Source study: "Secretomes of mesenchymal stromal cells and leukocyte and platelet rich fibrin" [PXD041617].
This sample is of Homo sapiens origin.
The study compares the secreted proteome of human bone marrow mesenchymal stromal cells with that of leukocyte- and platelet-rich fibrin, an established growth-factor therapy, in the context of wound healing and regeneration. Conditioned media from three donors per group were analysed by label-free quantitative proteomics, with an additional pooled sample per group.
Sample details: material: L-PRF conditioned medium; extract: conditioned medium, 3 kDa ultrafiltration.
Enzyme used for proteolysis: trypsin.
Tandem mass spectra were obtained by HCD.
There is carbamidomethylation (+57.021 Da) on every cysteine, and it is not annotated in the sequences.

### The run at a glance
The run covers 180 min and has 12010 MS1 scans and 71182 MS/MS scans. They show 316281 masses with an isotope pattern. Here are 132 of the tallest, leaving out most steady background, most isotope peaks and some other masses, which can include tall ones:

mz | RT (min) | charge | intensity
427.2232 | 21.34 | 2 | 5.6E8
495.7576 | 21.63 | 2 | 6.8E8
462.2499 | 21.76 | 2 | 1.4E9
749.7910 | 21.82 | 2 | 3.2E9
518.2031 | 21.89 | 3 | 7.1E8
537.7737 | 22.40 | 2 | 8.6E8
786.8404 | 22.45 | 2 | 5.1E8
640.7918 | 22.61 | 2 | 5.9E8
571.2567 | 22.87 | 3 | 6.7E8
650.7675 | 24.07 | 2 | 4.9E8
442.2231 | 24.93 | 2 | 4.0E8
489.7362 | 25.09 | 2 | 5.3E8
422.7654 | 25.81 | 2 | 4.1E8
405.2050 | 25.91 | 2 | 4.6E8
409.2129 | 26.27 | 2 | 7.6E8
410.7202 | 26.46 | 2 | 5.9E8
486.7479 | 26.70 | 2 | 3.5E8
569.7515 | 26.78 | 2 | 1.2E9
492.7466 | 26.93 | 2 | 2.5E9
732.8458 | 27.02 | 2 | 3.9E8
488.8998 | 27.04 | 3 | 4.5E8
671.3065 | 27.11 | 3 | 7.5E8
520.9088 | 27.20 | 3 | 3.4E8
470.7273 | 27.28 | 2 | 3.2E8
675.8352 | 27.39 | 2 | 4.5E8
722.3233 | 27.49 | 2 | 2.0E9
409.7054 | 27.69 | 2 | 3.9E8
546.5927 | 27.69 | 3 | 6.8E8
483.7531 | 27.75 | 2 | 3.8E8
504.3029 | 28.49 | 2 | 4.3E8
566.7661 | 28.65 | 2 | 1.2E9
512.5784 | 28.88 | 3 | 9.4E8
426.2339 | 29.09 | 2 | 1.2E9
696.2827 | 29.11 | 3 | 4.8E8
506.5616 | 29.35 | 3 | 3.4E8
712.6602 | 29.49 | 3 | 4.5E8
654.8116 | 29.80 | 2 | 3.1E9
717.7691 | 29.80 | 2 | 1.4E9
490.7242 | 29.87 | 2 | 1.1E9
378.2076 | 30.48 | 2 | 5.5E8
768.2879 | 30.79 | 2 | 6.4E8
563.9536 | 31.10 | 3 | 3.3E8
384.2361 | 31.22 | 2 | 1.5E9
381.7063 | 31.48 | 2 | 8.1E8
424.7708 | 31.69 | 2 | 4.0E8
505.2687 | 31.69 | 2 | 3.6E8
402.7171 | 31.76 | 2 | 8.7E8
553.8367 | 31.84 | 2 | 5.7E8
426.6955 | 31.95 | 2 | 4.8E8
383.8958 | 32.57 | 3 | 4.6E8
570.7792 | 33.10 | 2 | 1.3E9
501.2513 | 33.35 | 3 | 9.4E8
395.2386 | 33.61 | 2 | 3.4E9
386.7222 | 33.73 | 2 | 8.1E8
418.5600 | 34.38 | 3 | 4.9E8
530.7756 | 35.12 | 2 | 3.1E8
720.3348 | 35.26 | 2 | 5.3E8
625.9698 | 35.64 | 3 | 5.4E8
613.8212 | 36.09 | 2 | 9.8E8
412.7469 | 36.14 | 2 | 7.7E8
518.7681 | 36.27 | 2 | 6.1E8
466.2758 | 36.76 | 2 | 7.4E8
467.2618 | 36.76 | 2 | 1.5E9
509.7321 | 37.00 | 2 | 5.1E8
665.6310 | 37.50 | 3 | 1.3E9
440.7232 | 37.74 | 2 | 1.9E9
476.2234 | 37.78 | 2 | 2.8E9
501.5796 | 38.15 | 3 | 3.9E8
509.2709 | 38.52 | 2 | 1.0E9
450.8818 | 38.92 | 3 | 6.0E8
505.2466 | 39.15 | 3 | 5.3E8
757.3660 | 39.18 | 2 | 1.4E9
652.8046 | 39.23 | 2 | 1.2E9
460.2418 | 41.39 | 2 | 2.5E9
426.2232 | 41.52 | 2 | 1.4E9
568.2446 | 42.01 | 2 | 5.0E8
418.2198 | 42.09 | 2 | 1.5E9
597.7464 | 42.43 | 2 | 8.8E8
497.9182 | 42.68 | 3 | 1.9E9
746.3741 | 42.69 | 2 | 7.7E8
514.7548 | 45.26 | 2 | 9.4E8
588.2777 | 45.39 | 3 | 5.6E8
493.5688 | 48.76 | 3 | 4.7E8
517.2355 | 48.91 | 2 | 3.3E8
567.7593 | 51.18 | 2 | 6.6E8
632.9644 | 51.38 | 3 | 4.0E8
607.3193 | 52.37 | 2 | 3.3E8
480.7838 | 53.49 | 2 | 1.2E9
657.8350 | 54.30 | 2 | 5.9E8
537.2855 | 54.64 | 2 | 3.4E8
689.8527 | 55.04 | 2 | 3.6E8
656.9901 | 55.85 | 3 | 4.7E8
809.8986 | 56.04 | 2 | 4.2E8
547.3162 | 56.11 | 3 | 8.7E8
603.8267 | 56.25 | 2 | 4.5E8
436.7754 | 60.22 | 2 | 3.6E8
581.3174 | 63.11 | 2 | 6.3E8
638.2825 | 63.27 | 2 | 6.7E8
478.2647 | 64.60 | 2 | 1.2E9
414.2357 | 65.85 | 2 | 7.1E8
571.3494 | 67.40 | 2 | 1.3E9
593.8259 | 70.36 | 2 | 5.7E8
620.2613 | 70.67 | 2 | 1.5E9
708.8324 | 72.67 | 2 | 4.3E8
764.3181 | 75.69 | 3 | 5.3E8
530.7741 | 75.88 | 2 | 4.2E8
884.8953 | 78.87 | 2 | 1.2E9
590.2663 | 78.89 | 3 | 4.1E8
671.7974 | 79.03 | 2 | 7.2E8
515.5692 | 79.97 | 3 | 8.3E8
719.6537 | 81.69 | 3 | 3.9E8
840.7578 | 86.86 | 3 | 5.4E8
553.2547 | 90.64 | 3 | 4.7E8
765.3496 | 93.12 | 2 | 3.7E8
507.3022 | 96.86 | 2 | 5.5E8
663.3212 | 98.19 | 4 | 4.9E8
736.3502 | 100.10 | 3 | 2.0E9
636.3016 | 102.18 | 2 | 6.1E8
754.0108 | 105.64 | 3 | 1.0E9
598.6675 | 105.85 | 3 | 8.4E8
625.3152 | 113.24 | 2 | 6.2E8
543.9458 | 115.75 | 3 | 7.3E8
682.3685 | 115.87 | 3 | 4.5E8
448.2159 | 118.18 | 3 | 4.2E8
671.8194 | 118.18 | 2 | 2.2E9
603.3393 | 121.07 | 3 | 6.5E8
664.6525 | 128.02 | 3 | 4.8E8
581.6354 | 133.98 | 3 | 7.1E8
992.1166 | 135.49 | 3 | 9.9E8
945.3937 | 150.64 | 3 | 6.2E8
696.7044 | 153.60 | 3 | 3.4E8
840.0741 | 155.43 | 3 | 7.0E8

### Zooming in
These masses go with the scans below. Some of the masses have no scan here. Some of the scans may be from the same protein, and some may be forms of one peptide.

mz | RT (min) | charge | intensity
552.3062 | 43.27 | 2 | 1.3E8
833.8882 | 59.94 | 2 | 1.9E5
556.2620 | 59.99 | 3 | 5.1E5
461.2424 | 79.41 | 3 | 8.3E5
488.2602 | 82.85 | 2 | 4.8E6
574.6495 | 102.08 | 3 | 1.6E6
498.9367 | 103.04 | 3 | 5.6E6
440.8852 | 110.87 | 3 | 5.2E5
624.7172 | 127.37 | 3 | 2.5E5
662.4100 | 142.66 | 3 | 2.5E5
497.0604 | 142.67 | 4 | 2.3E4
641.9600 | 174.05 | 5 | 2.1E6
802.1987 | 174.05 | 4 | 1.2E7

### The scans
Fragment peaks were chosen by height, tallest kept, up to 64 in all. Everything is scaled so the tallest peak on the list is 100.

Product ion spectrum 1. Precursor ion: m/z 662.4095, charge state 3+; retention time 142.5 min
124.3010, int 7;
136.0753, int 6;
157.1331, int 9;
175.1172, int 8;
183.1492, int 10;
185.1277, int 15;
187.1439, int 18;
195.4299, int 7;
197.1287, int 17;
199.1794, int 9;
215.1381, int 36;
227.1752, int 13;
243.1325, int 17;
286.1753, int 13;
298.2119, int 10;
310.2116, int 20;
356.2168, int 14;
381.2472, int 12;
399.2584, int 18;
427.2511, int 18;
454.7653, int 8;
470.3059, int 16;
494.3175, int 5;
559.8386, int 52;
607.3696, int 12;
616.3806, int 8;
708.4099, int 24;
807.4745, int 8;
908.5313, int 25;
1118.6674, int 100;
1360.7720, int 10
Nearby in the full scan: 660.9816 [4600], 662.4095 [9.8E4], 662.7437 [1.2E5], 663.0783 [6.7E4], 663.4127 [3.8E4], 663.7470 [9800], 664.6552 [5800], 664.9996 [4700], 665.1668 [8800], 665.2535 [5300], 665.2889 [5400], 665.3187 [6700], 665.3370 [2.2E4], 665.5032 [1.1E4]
Possible peptides:
  ITIALLEIPLTVTHPVVR (high, 99%)
Ion assignments:
1118.6674 y10
559.8386 y10++
215.1381 b2
908.5313 y8
708.4099 y6
310.2116 b3-H2O
187.1439 a2
427.2511 internal ALLE
399.2584 b4
243.1325 internal LE
197.1287 b2-H2O
470.3059 y4
185.1277 internal IA
356.2168 internal LLE
286.1753 internal TIA
227.1752 internal LL
607.3696 y5
381.2472 b4-H2O
298.2119 internal IAL
1360.7720 y12
199.1794 internal LL-CO
157.1331 internal IA-CO
454.7653 y8++
616.3806 y11++
175.1172 y1
807.4745 y7

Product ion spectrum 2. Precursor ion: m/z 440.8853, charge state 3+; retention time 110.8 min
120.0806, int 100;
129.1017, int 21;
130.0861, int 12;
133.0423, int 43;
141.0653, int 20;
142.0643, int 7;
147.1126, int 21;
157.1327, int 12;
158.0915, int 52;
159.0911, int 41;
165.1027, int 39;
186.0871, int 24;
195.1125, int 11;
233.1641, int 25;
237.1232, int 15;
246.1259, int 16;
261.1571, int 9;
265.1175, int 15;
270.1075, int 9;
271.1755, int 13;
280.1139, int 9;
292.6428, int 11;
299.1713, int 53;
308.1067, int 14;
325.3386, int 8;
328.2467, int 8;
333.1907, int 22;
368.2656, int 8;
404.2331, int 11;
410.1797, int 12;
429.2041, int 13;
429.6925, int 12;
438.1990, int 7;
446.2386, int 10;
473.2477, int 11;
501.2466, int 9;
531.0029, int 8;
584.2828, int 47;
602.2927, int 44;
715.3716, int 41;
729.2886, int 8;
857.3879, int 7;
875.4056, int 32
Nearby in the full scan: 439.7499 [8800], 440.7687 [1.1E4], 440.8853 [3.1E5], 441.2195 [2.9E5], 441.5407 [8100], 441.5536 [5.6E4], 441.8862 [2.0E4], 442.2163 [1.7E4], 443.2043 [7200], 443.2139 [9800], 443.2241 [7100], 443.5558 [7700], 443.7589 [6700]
Possible peptides:
  NALFCLES[Dehydrated]AWK (medium, 80%)
  NALFCLE[Dehydrated]SAWK (very low, 10%)
Too few site-determining ions to place the modification firmly.
Ion assignments under the best match:
120.0806 imm F
299.1713 b3
158.0915 a2
584.2828 y5-H2O
602.2927 y5
133.0423 imm C(cam)
159.0911 imm W
715.3716 y6
875.4056 y7
233.1641 internal LF-CO
186.0871 b2
333.1907 y2
147.1126 y1
129.1017 y1-H2O
141.0653 internal S[Dehydrated]A
308.1067 internal FC
271.1755 a3
429.2041 y7-H2O++
429.6925 y7-NH3++
130.0861 y1-NH3
404.2331 y3
292.6428 y5-H2O++
473.2477 y4
446.2386 b4
261.1571 internal LF
270.1075 internal ES[Dehydrated]A
857.3879 y7-H2O

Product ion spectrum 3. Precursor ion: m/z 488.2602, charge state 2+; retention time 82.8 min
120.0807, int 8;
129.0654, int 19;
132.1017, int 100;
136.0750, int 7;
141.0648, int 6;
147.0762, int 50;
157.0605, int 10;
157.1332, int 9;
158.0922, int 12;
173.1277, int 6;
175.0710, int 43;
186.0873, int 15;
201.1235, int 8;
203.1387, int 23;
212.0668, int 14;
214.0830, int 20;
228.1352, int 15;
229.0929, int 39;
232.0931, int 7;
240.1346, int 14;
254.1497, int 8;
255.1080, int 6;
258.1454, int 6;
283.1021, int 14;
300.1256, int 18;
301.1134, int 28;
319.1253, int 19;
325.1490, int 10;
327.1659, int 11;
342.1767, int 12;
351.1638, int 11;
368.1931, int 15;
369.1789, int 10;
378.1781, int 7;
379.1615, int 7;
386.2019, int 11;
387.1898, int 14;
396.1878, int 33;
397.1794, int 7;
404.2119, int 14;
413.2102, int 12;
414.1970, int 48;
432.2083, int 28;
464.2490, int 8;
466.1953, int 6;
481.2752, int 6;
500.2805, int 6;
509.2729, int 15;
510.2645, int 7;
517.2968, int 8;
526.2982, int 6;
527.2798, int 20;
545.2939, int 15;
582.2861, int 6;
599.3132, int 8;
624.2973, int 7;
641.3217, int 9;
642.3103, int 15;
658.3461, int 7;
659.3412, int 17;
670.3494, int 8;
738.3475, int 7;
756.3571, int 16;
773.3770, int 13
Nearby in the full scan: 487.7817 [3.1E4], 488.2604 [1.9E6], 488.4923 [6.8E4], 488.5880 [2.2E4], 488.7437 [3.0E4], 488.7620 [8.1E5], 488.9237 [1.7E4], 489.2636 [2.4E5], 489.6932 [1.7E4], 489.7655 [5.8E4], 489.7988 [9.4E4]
Possible peptides:
  SSGSLLNNAI (high, 99%)
Ion assignments:
132.1017 y1
147.0762 a2
414.1970 b5-H2O
175.0710 b2
229.0929 internal NN
432.2083 b5
301.1134 b4-H2O
203.1387 y2
527.2798 b6-H2O
214.0830 b3-H2O
319.1253 b4
659.3412 b7
756.3571 b8-NH3
545.2939 b6
642.3103 b7-NH3
186.0873 internal NA
228.1352 internal LN
240.1346 internal GSL-H2O
404.2119 a5
773.3770 b8
342.1767 internal LNN
158.0922 internal NA-CO
157.0605 b2-H2O
641.3217 b7-H2O
201.1235 internal SL
517.2968 a6
232.0931 b3
258.1454 internal GSL
173.1277 internal SL-CO

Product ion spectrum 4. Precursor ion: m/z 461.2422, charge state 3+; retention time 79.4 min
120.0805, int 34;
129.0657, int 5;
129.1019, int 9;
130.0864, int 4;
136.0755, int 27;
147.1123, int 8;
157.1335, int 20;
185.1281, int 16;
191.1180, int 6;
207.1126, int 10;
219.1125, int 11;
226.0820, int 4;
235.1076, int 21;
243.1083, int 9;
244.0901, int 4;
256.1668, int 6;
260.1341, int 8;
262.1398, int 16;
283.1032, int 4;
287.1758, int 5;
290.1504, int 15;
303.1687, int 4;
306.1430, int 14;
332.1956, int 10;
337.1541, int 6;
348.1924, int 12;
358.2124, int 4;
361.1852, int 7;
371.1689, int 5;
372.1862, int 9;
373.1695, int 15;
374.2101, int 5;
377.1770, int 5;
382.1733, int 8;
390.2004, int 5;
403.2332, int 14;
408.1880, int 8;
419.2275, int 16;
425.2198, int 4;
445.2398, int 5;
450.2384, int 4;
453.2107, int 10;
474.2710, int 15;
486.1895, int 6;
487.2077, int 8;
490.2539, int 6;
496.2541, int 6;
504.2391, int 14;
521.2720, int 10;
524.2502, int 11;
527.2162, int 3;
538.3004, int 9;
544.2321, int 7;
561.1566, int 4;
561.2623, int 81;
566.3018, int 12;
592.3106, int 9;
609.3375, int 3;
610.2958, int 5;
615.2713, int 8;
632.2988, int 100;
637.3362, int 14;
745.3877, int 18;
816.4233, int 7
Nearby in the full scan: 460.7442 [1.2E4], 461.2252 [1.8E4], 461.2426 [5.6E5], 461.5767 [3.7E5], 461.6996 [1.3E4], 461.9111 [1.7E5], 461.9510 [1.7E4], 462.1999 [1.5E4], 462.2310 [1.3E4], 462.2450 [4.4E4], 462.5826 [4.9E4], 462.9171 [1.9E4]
Possible peptides:
  LAYAFALAGNQDK (high, 99%)
Ion assignments:
632.2988 y6
561.2623 y5
120.0805 imm F
136.0755 imm Y
235.1076 internal AY
157.1335 a2
745.3877 y7
419.2275 b4
185.1281 b2
262.1398 y2
373.1695 y3-NH3
290.1504 internal AFA
637.3362 b6
306.1430 internal AYA
504.2391 y4
403.2332 internal AFAL
566.3018 b5
348.1924 b3
219.1125 internal AF
207.1126 internal AY-CO
453.2107 internal AYAF
332.1956 internal FAL
243.1083 internal NQ
372.1862 y3-H2O
129.1019 y1-H2O
538.3004 a5
615.2713 y6-NH3
147.1123 y1
487.2077 y4-NH3
382.1733 internal YAF
544.2321 y5-NH3
816.4233 y8
191.1180 internal AF-CO
256.1668 internal ALA
390.2004 y3
129.0657 internal AG
371.1689 internal AGNQ
130.0864 y1-NH3
609.3375 a6

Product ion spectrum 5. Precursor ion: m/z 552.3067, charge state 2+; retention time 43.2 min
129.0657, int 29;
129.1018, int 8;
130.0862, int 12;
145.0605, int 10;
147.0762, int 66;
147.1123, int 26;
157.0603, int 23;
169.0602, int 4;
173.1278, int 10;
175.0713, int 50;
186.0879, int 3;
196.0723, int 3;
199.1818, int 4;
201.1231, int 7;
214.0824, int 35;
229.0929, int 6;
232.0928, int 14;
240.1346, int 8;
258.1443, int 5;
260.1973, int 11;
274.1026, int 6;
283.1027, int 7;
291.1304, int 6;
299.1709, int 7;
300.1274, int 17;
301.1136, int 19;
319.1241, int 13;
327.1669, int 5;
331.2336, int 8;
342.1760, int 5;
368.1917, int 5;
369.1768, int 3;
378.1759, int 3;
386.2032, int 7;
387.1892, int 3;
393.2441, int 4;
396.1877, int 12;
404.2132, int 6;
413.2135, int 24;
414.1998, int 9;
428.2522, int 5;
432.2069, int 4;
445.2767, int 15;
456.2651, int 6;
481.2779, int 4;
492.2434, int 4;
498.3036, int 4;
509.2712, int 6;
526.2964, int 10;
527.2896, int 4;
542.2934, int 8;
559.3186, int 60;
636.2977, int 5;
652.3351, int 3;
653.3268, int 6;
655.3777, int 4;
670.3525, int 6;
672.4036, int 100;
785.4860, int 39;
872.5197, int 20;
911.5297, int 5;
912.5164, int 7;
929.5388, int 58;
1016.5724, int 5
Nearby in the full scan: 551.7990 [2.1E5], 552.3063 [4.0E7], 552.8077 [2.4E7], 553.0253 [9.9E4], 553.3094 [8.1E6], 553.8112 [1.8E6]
Against scan 3, this peptide measures about 128.09 Da heavier. Shared peaks include scan 3's b2, b3, b4 and b5. Shifted by that mass: that scan's y1 to 260.1973 (y2 here), y2 to 331.2336 (y3 here).
Possible peptides:
  SSGSLLNNAIK (high, 99%)
Ion assignments:
672.4036 y6
147.0762 a2
559.3186 y5
929.5388 y9
175.0713 b2
785.4860 y7
214.0824 b3-H2O
147.1123 y1
413.2135 internal LNNA
157.0603 b2-H2O
872.5197 y8
301.1136 b4-H2O
300.1274 internal NNA
445.2767 y4
232.0928 b3
319.1241 b4
130.0862 y1-NH3
260.1973 y2
145.0605 internal SG
173.1278 internal SL-CO
414.1998 b5-H2O
240.1346 internal GSL-H2O
542.2934 y5-NH3
129.1018 y1-H2O
331.2336 y3
299.1709 internal NAI
201.1231 internal SL
912.5164 y9-NH3
291.1304 a4
456.2651 y9-H2O++
404.2132 a5
229.0929 internal NN
428.2522 y4-NH3
342.1760 internal LNN
1016.5724 y10
911.5297 y9-H2O
258.1443 internal GSL
432.2069 b5
655.3777 y6-NH3
393.2441 y7++
186.0879 internal NA

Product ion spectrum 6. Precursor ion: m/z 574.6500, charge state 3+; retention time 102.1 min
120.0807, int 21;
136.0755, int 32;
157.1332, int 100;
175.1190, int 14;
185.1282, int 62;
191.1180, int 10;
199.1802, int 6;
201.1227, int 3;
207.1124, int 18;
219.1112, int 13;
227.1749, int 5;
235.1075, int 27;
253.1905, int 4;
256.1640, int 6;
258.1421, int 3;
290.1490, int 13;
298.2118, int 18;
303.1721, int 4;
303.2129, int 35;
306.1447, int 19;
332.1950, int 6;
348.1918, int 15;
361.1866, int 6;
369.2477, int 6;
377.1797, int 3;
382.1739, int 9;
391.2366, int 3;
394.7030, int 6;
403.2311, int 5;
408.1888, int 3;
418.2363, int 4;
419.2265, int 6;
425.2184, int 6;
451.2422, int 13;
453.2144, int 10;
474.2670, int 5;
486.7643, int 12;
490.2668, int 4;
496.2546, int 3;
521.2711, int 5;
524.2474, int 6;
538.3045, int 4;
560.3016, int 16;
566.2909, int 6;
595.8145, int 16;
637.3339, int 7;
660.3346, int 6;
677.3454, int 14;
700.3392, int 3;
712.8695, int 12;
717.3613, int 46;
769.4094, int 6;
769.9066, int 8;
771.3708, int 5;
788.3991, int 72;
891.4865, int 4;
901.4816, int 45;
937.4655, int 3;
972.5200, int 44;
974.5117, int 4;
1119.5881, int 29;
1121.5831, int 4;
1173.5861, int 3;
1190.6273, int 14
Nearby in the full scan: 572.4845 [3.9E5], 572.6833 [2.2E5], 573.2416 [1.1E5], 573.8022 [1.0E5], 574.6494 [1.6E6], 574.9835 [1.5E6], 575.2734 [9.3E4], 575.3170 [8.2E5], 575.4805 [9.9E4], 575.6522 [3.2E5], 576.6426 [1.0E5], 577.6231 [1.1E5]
Possible peptides:
  ALLAYAFALAGNQDKR (high, 99%)
Ion assignments:
157.1332 a2
788.3991 y7
185.1282 b2
717.3613 y6
901.4816 y8
972.5200 y9
303.2129 y2
136.0755 imm Y
1119.5881 y10
235.1075 internal AY
120.0807 imm F
306.1447 internal AYA
207.1124 internal AY-CO
298.2118 b3
595.8145 y11++
560.3016 y10++
348.1918 internal LAY
677.3454 y12++
1190.6273 y11
175.1190 y1
290.1490 internal AFA
219.1112 internal AF
451.2422 y8++
712.8695 y13++
486.7643 y9++
191.1180 internal AF-CO
453.2144 internal AYAF
382.1739 internal YAF
769.9066 y14++ iso1
419.2265 internal LAYA
660.3346 y5
769.4094 y14++
394.7030 y7++
332.1950 internal FAL
256.1640 internal ALA
369.2477 b4
199.1802 internal LL-CO
227.1749 internal LL
771.3708 y7-NH3
403.2311 internal AFAL
418.2363 y3
700.3392 y6-NH3
1173.5861 y11-NH3

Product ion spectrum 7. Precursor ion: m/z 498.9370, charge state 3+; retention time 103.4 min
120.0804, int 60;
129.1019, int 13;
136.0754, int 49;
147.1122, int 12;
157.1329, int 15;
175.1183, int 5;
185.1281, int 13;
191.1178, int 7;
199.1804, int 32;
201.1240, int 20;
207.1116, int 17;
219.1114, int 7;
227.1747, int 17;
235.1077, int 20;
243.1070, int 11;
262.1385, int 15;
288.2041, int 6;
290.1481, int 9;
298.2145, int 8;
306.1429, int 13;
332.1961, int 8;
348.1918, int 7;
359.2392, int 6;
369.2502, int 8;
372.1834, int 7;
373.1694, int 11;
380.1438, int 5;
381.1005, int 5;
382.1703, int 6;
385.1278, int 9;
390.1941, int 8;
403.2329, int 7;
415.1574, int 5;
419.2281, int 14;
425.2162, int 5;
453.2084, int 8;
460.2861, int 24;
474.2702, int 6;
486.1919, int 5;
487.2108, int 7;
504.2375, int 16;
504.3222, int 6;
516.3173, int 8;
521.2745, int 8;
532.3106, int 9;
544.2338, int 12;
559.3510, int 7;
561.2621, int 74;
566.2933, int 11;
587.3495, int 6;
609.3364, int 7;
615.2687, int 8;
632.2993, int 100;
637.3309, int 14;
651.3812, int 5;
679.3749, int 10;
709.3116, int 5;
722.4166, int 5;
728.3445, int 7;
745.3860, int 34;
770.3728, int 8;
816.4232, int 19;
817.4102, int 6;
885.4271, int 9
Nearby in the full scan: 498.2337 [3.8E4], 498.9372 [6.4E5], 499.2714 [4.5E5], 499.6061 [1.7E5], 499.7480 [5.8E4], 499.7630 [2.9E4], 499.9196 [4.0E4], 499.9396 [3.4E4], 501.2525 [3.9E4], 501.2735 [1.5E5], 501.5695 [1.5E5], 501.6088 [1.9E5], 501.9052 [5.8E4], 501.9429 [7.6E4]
Compared with scan 4, the neutral mass is about 113.08 Da heavier. The peaks in common include that scan's y1, y2, y3, y4, y5, y6, y7 and y8. Shifted by that mass: that scan's b2 to 298.2145 (b3 here), b4 to 532.3106 (b5 here), b5 to 679.3749 (b6 here).
Possible peptides:
  LLAYAFALAGNQDK (high, 99%)
Ion assignments:
632.2993 y6
561.2621 y5
120.0804 imm F
136.0754 imm Y
745.3860 y7
199.1804 a2
235.1077 internal AY
816.4232 y8
207.1116 internal AY-CO
227.1747 b2
504.2375 y4
157.1329 internal LA-CO
262.1385 y2
419.2281 internal LAYA
185.1281 internal LA
306.1429 internal AYA
129.1019 y1-H2O
544.2338 y5-NH3
147.1122 y1
373.1694 y3-NH3
243.1070 internal NQ
679.3749 b6
290.1481 internal AFA
532.3106 b5
390.1941 y3
453.2084 internal AYAF
332.1961 internal FAL
298.2145 b3
615.2687 y6-NH3
191.1178 internal AF-CO
372.1834 y3-H2O
348.1918 internal LAY
728.3445 y7-NH3
219.1114 internal AF
487.2108 y4-NH3
403.2329 internal AFAL
415.1574 internal GNQD
651.3812 a6

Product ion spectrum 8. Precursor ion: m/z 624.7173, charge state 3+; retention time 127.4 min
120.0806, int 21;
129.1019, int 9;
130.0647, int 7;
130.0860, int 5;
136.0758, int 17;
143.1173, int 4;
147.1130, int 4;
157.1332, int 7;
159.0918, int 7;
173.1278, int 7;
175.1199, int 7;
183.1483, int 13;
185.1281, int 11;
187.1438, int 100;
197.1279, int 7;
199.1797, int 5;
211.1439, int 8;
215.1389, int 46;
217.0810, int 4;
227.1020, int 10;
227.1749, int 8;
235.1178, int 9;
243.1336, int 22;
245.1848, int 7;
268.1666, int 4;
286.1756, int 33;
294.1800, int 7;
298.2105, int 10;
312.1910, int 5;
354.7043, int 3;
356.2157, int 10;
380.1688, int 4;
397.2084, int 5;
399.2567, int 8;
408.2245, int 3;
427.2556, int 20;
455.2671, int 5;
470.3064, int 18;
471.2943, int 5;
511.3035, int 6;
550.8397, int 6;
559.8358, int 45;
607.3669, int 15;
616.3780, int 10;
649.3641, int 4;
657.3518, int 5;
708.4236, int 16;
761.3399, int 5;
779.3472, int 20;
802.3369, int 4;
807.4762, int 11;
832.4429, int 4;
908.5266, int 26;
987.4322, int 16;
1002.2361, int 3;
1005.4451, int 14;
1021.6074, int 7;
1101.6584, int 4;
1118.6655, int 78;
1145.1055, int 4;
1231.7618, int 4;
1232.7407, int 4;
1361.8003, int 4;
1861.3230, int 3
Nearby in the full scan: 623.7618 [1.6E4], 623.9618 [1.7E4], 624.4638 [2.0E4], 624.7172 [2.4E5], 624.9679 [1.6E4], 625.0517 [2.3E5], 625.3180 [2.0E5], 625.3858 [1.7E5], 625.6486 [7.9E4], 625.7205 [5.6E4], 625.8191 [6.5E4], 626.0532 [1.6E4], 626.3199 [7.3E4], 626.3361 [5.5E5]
Compared with scan 1, this peptide measures about 113.08 Da lighter. Recurring here: that scan's y4, y5, y6, y7, y8, y10, y10++ and y11++. Moved by the same mass: that scan's b4 to 286.1756 (b3 here).
Possible peptides:
  TIALLEIPLTVTHPVVR (high, 99%)
Ion assignments:
187.1438 a2
1118.6655 y10
215.1389 b2
559.8358 y10++
286.1756 b3
908.5266 y8
243.1336 internal LE
427.2556 internal ALLE
470.3064 y4
708.4236 y6
607.3669 y5
183.1483 internal IP-CO
185.1281 internal IA
807.4762 y7
298.2105 internal IAL
356.2157 internal LLE
616.3780 y11++
235.1178 internal HP
227.1749 internal LL
211.1439 internal IP
399.2567 b4
1021.6074 y9
157.1332 internal IA-CO
197.1279 b2-H2O
175.1199 y1
294.1800 internal PLT-H2O
550.8397 y10-H2O++
511.3035 y9++
199.1797 internal LL-CO
312.1910 internal PLT
1231.7618 y11
649.3641 internal PLTVTH
268.1666 b3-H2O
1101.6584 y10-NH3
354.7043 y6++

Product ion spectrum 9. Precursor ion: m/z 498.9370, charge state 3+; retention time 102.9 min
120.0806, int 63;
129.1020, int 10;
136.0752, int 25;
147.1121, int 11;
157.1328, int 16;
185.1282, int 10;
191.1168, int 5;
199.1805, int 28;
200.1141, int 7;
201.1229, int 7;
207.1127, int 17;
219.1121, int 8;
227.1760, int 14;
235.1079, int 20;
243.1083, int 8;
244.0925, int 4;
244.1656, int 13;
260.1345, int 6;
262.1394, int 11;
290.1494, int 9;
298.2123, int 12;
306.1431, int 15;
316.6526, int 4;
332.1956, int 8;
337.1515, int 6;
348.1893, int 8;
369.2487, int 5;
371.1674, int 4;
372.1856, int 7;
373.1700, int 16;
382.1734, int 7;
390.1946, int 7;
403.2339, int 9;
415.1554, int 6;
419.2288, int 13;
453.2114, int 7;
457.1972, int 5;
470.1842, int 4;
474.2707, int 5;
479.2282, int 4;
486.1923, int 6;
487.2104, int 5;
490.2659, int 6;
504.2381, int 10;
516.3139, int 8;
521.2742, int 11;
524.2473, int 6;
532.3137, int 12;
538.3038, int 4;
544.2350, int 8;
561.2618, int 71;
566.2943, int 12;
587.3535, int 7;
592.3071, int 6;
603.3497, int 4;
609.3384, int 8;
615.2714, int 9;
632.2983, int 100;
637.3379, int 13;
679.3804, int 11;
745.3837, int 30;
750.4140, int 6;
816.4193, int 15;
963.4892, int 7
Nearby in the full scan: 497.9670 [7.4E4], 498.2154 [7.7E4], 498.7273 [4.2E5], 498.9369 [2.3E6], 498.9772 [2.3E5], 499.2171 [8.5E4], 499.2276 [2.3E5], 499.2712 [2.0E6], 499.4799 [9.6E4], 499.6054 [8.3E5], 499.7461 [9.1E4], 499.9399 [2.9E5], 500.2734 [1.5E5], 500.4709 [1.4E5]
The same precursor as scan 7. Shared peaks include that scan's y1, y2, y3, y4, y5, y6, y7 and y8.
Possible peptides:
  LLAYAFALAGNQDK (high, 99%)
Ion assignments:
632.2983 y6
561.2618 y5
120.0806 imm F
745.3837 y7
199.1805 a2
136.0752 imm Y
235.1079 internal AY
207.1127 internal AY-CO
373.1700 y3-NH3
157.1328 internal LA-CO
306.1431 internal AYA
816.4193 y8
227.1760 b2
419.2288 internal LAYA
298.2123 b3
532.3137 b5
262.1394 y2
147.1121 y1
679.3804 b6
129.1020 y1-H2O
185.1282 internal LA
504.2381 y4
615.2714 y6-NH3
403.2339 internal AFAL
290.1494 internal AFA
243.1083 internal NQ
332.1956 internal FAL
348.1893 internal LAY
219.1121 internal AF
544.2350 y5-NH3
390.1946 y3
372.1856 y3-H2O
453.2114 internal AYAF
963.4892 y9
382.1734 internal YAF
750.4140 b7
415.1554 internal GNQD
487.2104 y4-NH3
191.1168 internal AF-CO
244.0925 internal QD
371.1674 internal AGNQ
316.6526 y6++

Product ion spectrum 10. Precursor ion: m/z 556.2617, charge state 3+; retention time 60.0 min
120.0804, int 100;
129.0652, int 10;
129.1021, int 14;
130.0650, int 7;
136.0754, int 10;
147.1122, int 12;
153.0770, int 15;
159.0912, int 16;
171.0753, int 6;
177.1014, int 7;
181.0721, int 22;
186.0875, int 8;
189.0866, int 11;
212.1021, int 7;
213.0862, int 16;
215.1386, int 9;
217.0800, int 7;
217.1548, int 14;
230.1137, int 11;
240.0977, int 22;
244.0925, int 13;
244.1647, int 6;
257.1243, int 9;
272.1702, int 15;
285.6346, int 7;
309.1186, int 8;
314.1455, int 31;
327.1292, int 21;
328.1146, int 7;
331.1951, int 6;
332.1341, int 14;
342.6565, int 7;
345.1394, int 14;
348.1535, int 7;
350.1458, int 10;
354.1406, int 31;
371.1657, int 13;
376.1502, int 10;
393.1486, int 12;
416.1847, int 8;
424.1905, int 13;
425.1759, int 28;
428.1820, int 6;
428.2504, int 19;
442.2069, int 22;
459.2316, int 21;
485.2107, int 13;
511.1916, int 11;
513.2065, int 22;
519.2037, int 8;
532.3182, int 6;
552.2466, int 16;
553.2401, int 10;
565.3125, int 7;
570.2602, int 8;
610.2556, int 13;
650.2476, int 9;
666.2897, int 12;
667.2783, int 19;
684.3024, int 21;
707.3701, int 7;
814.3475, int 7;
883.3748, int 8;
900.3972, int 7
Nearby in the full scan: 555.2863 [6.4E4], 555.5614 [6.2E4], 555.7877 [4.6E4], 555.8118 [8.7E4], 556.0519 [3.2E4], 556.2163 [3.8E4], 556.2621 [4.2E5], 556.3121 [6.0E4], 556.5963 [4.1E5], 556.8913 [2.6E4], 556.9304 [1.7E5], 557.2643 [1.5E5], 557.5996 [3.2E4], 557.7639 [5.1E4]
Possible peptides:
  QQNAQGGFSSTQDTVV (fairly high, 90%)
Ion assignments:
120.0804 imm F
354.1406 b3-NH3
314.1455 internal QNA
425.1759 b4-NH3
240.0977 b2-NH3
442.2069 b4
327.1292 internal TQD-H2O
684.3024 b7
667.2783 b7-NH3
552.2466 b5-H2O
217.1548 y2
345.1394 internal TQD
244.0925 internal QD
610.2556 b6-NH3
371.1657 b3
424.1905 b4-H2O
666.2897 b7-H2O
189.0866 internal ST
230.1137 internal TQ
553.2401 b5-NH3
257.1243 b2
570.2602 b5
186.0875 internal NA
900.3972 b9-H2O
814.3475 b8-NH3
212.1021 internal TQ-H2O
217.0800 internal DT
171.0753 internal ST-H2O

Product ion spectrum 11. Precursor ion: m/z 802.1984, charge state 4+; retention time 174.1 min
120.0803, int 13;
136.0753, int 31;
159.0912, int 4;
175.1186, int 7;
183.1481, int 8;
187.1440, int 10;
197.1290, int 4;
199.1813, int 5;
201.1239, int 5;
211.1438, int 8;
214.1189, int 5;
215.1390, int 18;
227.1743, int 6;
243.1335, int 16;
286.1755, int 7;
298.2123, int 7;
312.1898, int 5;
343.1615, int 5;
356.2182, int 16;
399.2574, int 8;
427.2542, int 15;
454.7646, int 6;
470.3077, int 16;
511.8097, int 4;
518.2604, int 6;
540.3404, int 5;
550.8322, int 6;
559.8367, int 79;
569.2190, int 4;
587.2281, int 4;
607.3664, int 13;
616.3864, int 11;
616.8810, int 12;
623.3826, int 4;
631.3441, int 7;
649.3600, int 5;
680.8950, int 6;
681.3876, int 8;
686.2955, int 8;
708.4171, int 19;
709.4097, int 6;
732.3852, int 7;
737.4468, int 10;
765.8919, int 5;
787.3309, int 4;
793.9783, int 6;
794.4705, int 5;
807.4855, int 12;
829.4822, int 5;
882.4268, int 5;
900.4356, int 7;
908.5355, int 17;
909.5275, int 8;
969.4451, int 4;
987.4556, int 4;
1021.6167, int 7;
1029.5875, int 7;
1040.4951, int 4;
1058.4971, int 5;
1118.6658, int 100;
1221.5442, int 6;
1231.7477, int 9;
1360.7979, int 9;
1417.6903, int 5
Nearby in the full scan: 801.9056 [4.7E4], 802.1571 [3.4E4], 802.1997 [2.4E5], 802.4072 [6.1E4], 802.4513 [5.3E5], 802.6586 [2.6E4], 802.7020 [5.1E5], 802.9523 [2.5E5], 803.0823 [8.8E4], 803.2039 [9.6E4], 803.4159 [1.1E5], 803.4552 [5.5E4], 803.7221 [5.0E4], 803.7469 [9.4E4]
Compared with scan 1, the neutral mass is about 1220.56 Da heavier. Recurring here: scan 1's y6, y7, y8, y8++, y10, y10++, y11++ and y12.
Possible peptides:
  GGVEDEVTLSAYITIALLEIPLTVTHPVVR (high, 99%)
Ion assignments:
1118.6658 y10
559.8367 y10++
136.0753 imm Y
708.4171 y6
215.1390 internal TL
908.5355 y8
470.3077 y4
243.1335 internal LE
356.2182 internal LLE
427.2542 internal ALLE
607.3664 y5
807.4855 y7
616.3864 y11++
187.1440 internal TL-CO
737.4468 y13++
1360.7979 y12
1231.7477 y11
686.2955 b7
183.1481 internal IP-CO
399.2574 internal ITIA
211.1438 internal IP
900.4356 b9
1021.6167 y9
298.2123 internal IAL
175.1186 y1
286.1755 internal TIA
227.1743 internal LL
680.8950 y12++
454.7646 y8++
1221.5442 b12
793.9783 y14++
550.8322 y10-H2O++
343.1615 b4
214.1189 b3
1058.4971 b11
199.1813 internal LL-CO
1417.6903 b14-H2O
882.4268 b9-H2O
201.1239 internal VT
312.1898 internal PLT
569.2190 b6-H2O
1040.4951 b11-H2O
587.2281 b6
969.4451 b10-H2O
197.1290 internal PV
987.4556 b10

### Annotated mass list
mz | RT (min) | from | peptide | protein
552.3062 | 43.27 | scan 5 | SSGSLLNNAIK | A2M (or a close relative)
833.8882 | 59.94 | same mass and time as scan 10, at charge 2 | QQNAQGGFSSTQDTVV | A2M (or a close relative)
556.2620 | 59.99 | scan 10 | QQNAQGGFSSTQDTVV | A2M (or a close relative)
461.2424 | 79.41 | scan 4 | LAYAFALAGNQDK | A2M
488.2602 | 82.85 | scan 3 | SSGSLLNNAI | A2M (or a close relative)
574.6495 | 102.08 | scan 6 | ALLAYAFALAGNQDKR | A2M
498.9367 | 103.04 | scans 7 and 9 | LLAYAFALAGNQDK | A2M
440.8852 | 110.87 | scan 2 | NALFCLES[Dehydrated]AWK (site uncertain) | A2M
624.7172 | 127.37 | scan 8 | TIALLEIPLTVTHPVVR | A2M
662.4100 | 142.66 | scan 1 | ITIALLEIPLTVTHPVVR | A2M
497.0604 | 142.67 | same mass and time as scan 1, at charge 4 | ITIALLEIPLTVTHPVVR | A2M
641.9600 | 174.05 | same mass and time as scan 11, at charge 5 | GGVEDEVTLSAYITIALLEIPLTVTHPVVR | A2M
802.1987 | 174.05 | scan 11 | GGVEDEVTLSAYITIALLEIPLTVTHPVVR | A2M

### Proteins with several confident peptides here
- Scans 1, 2, 3, 4, 5, 6, 7, 8, 9, 10 and 11: 10 peptides of Alpha-2-macroglobulin (A2M, P01023). These scans cover residues 1082-1133, 1148-1163 and 1241-1256 of its 1474 residues. 3 of the peptides could also come from a close relative.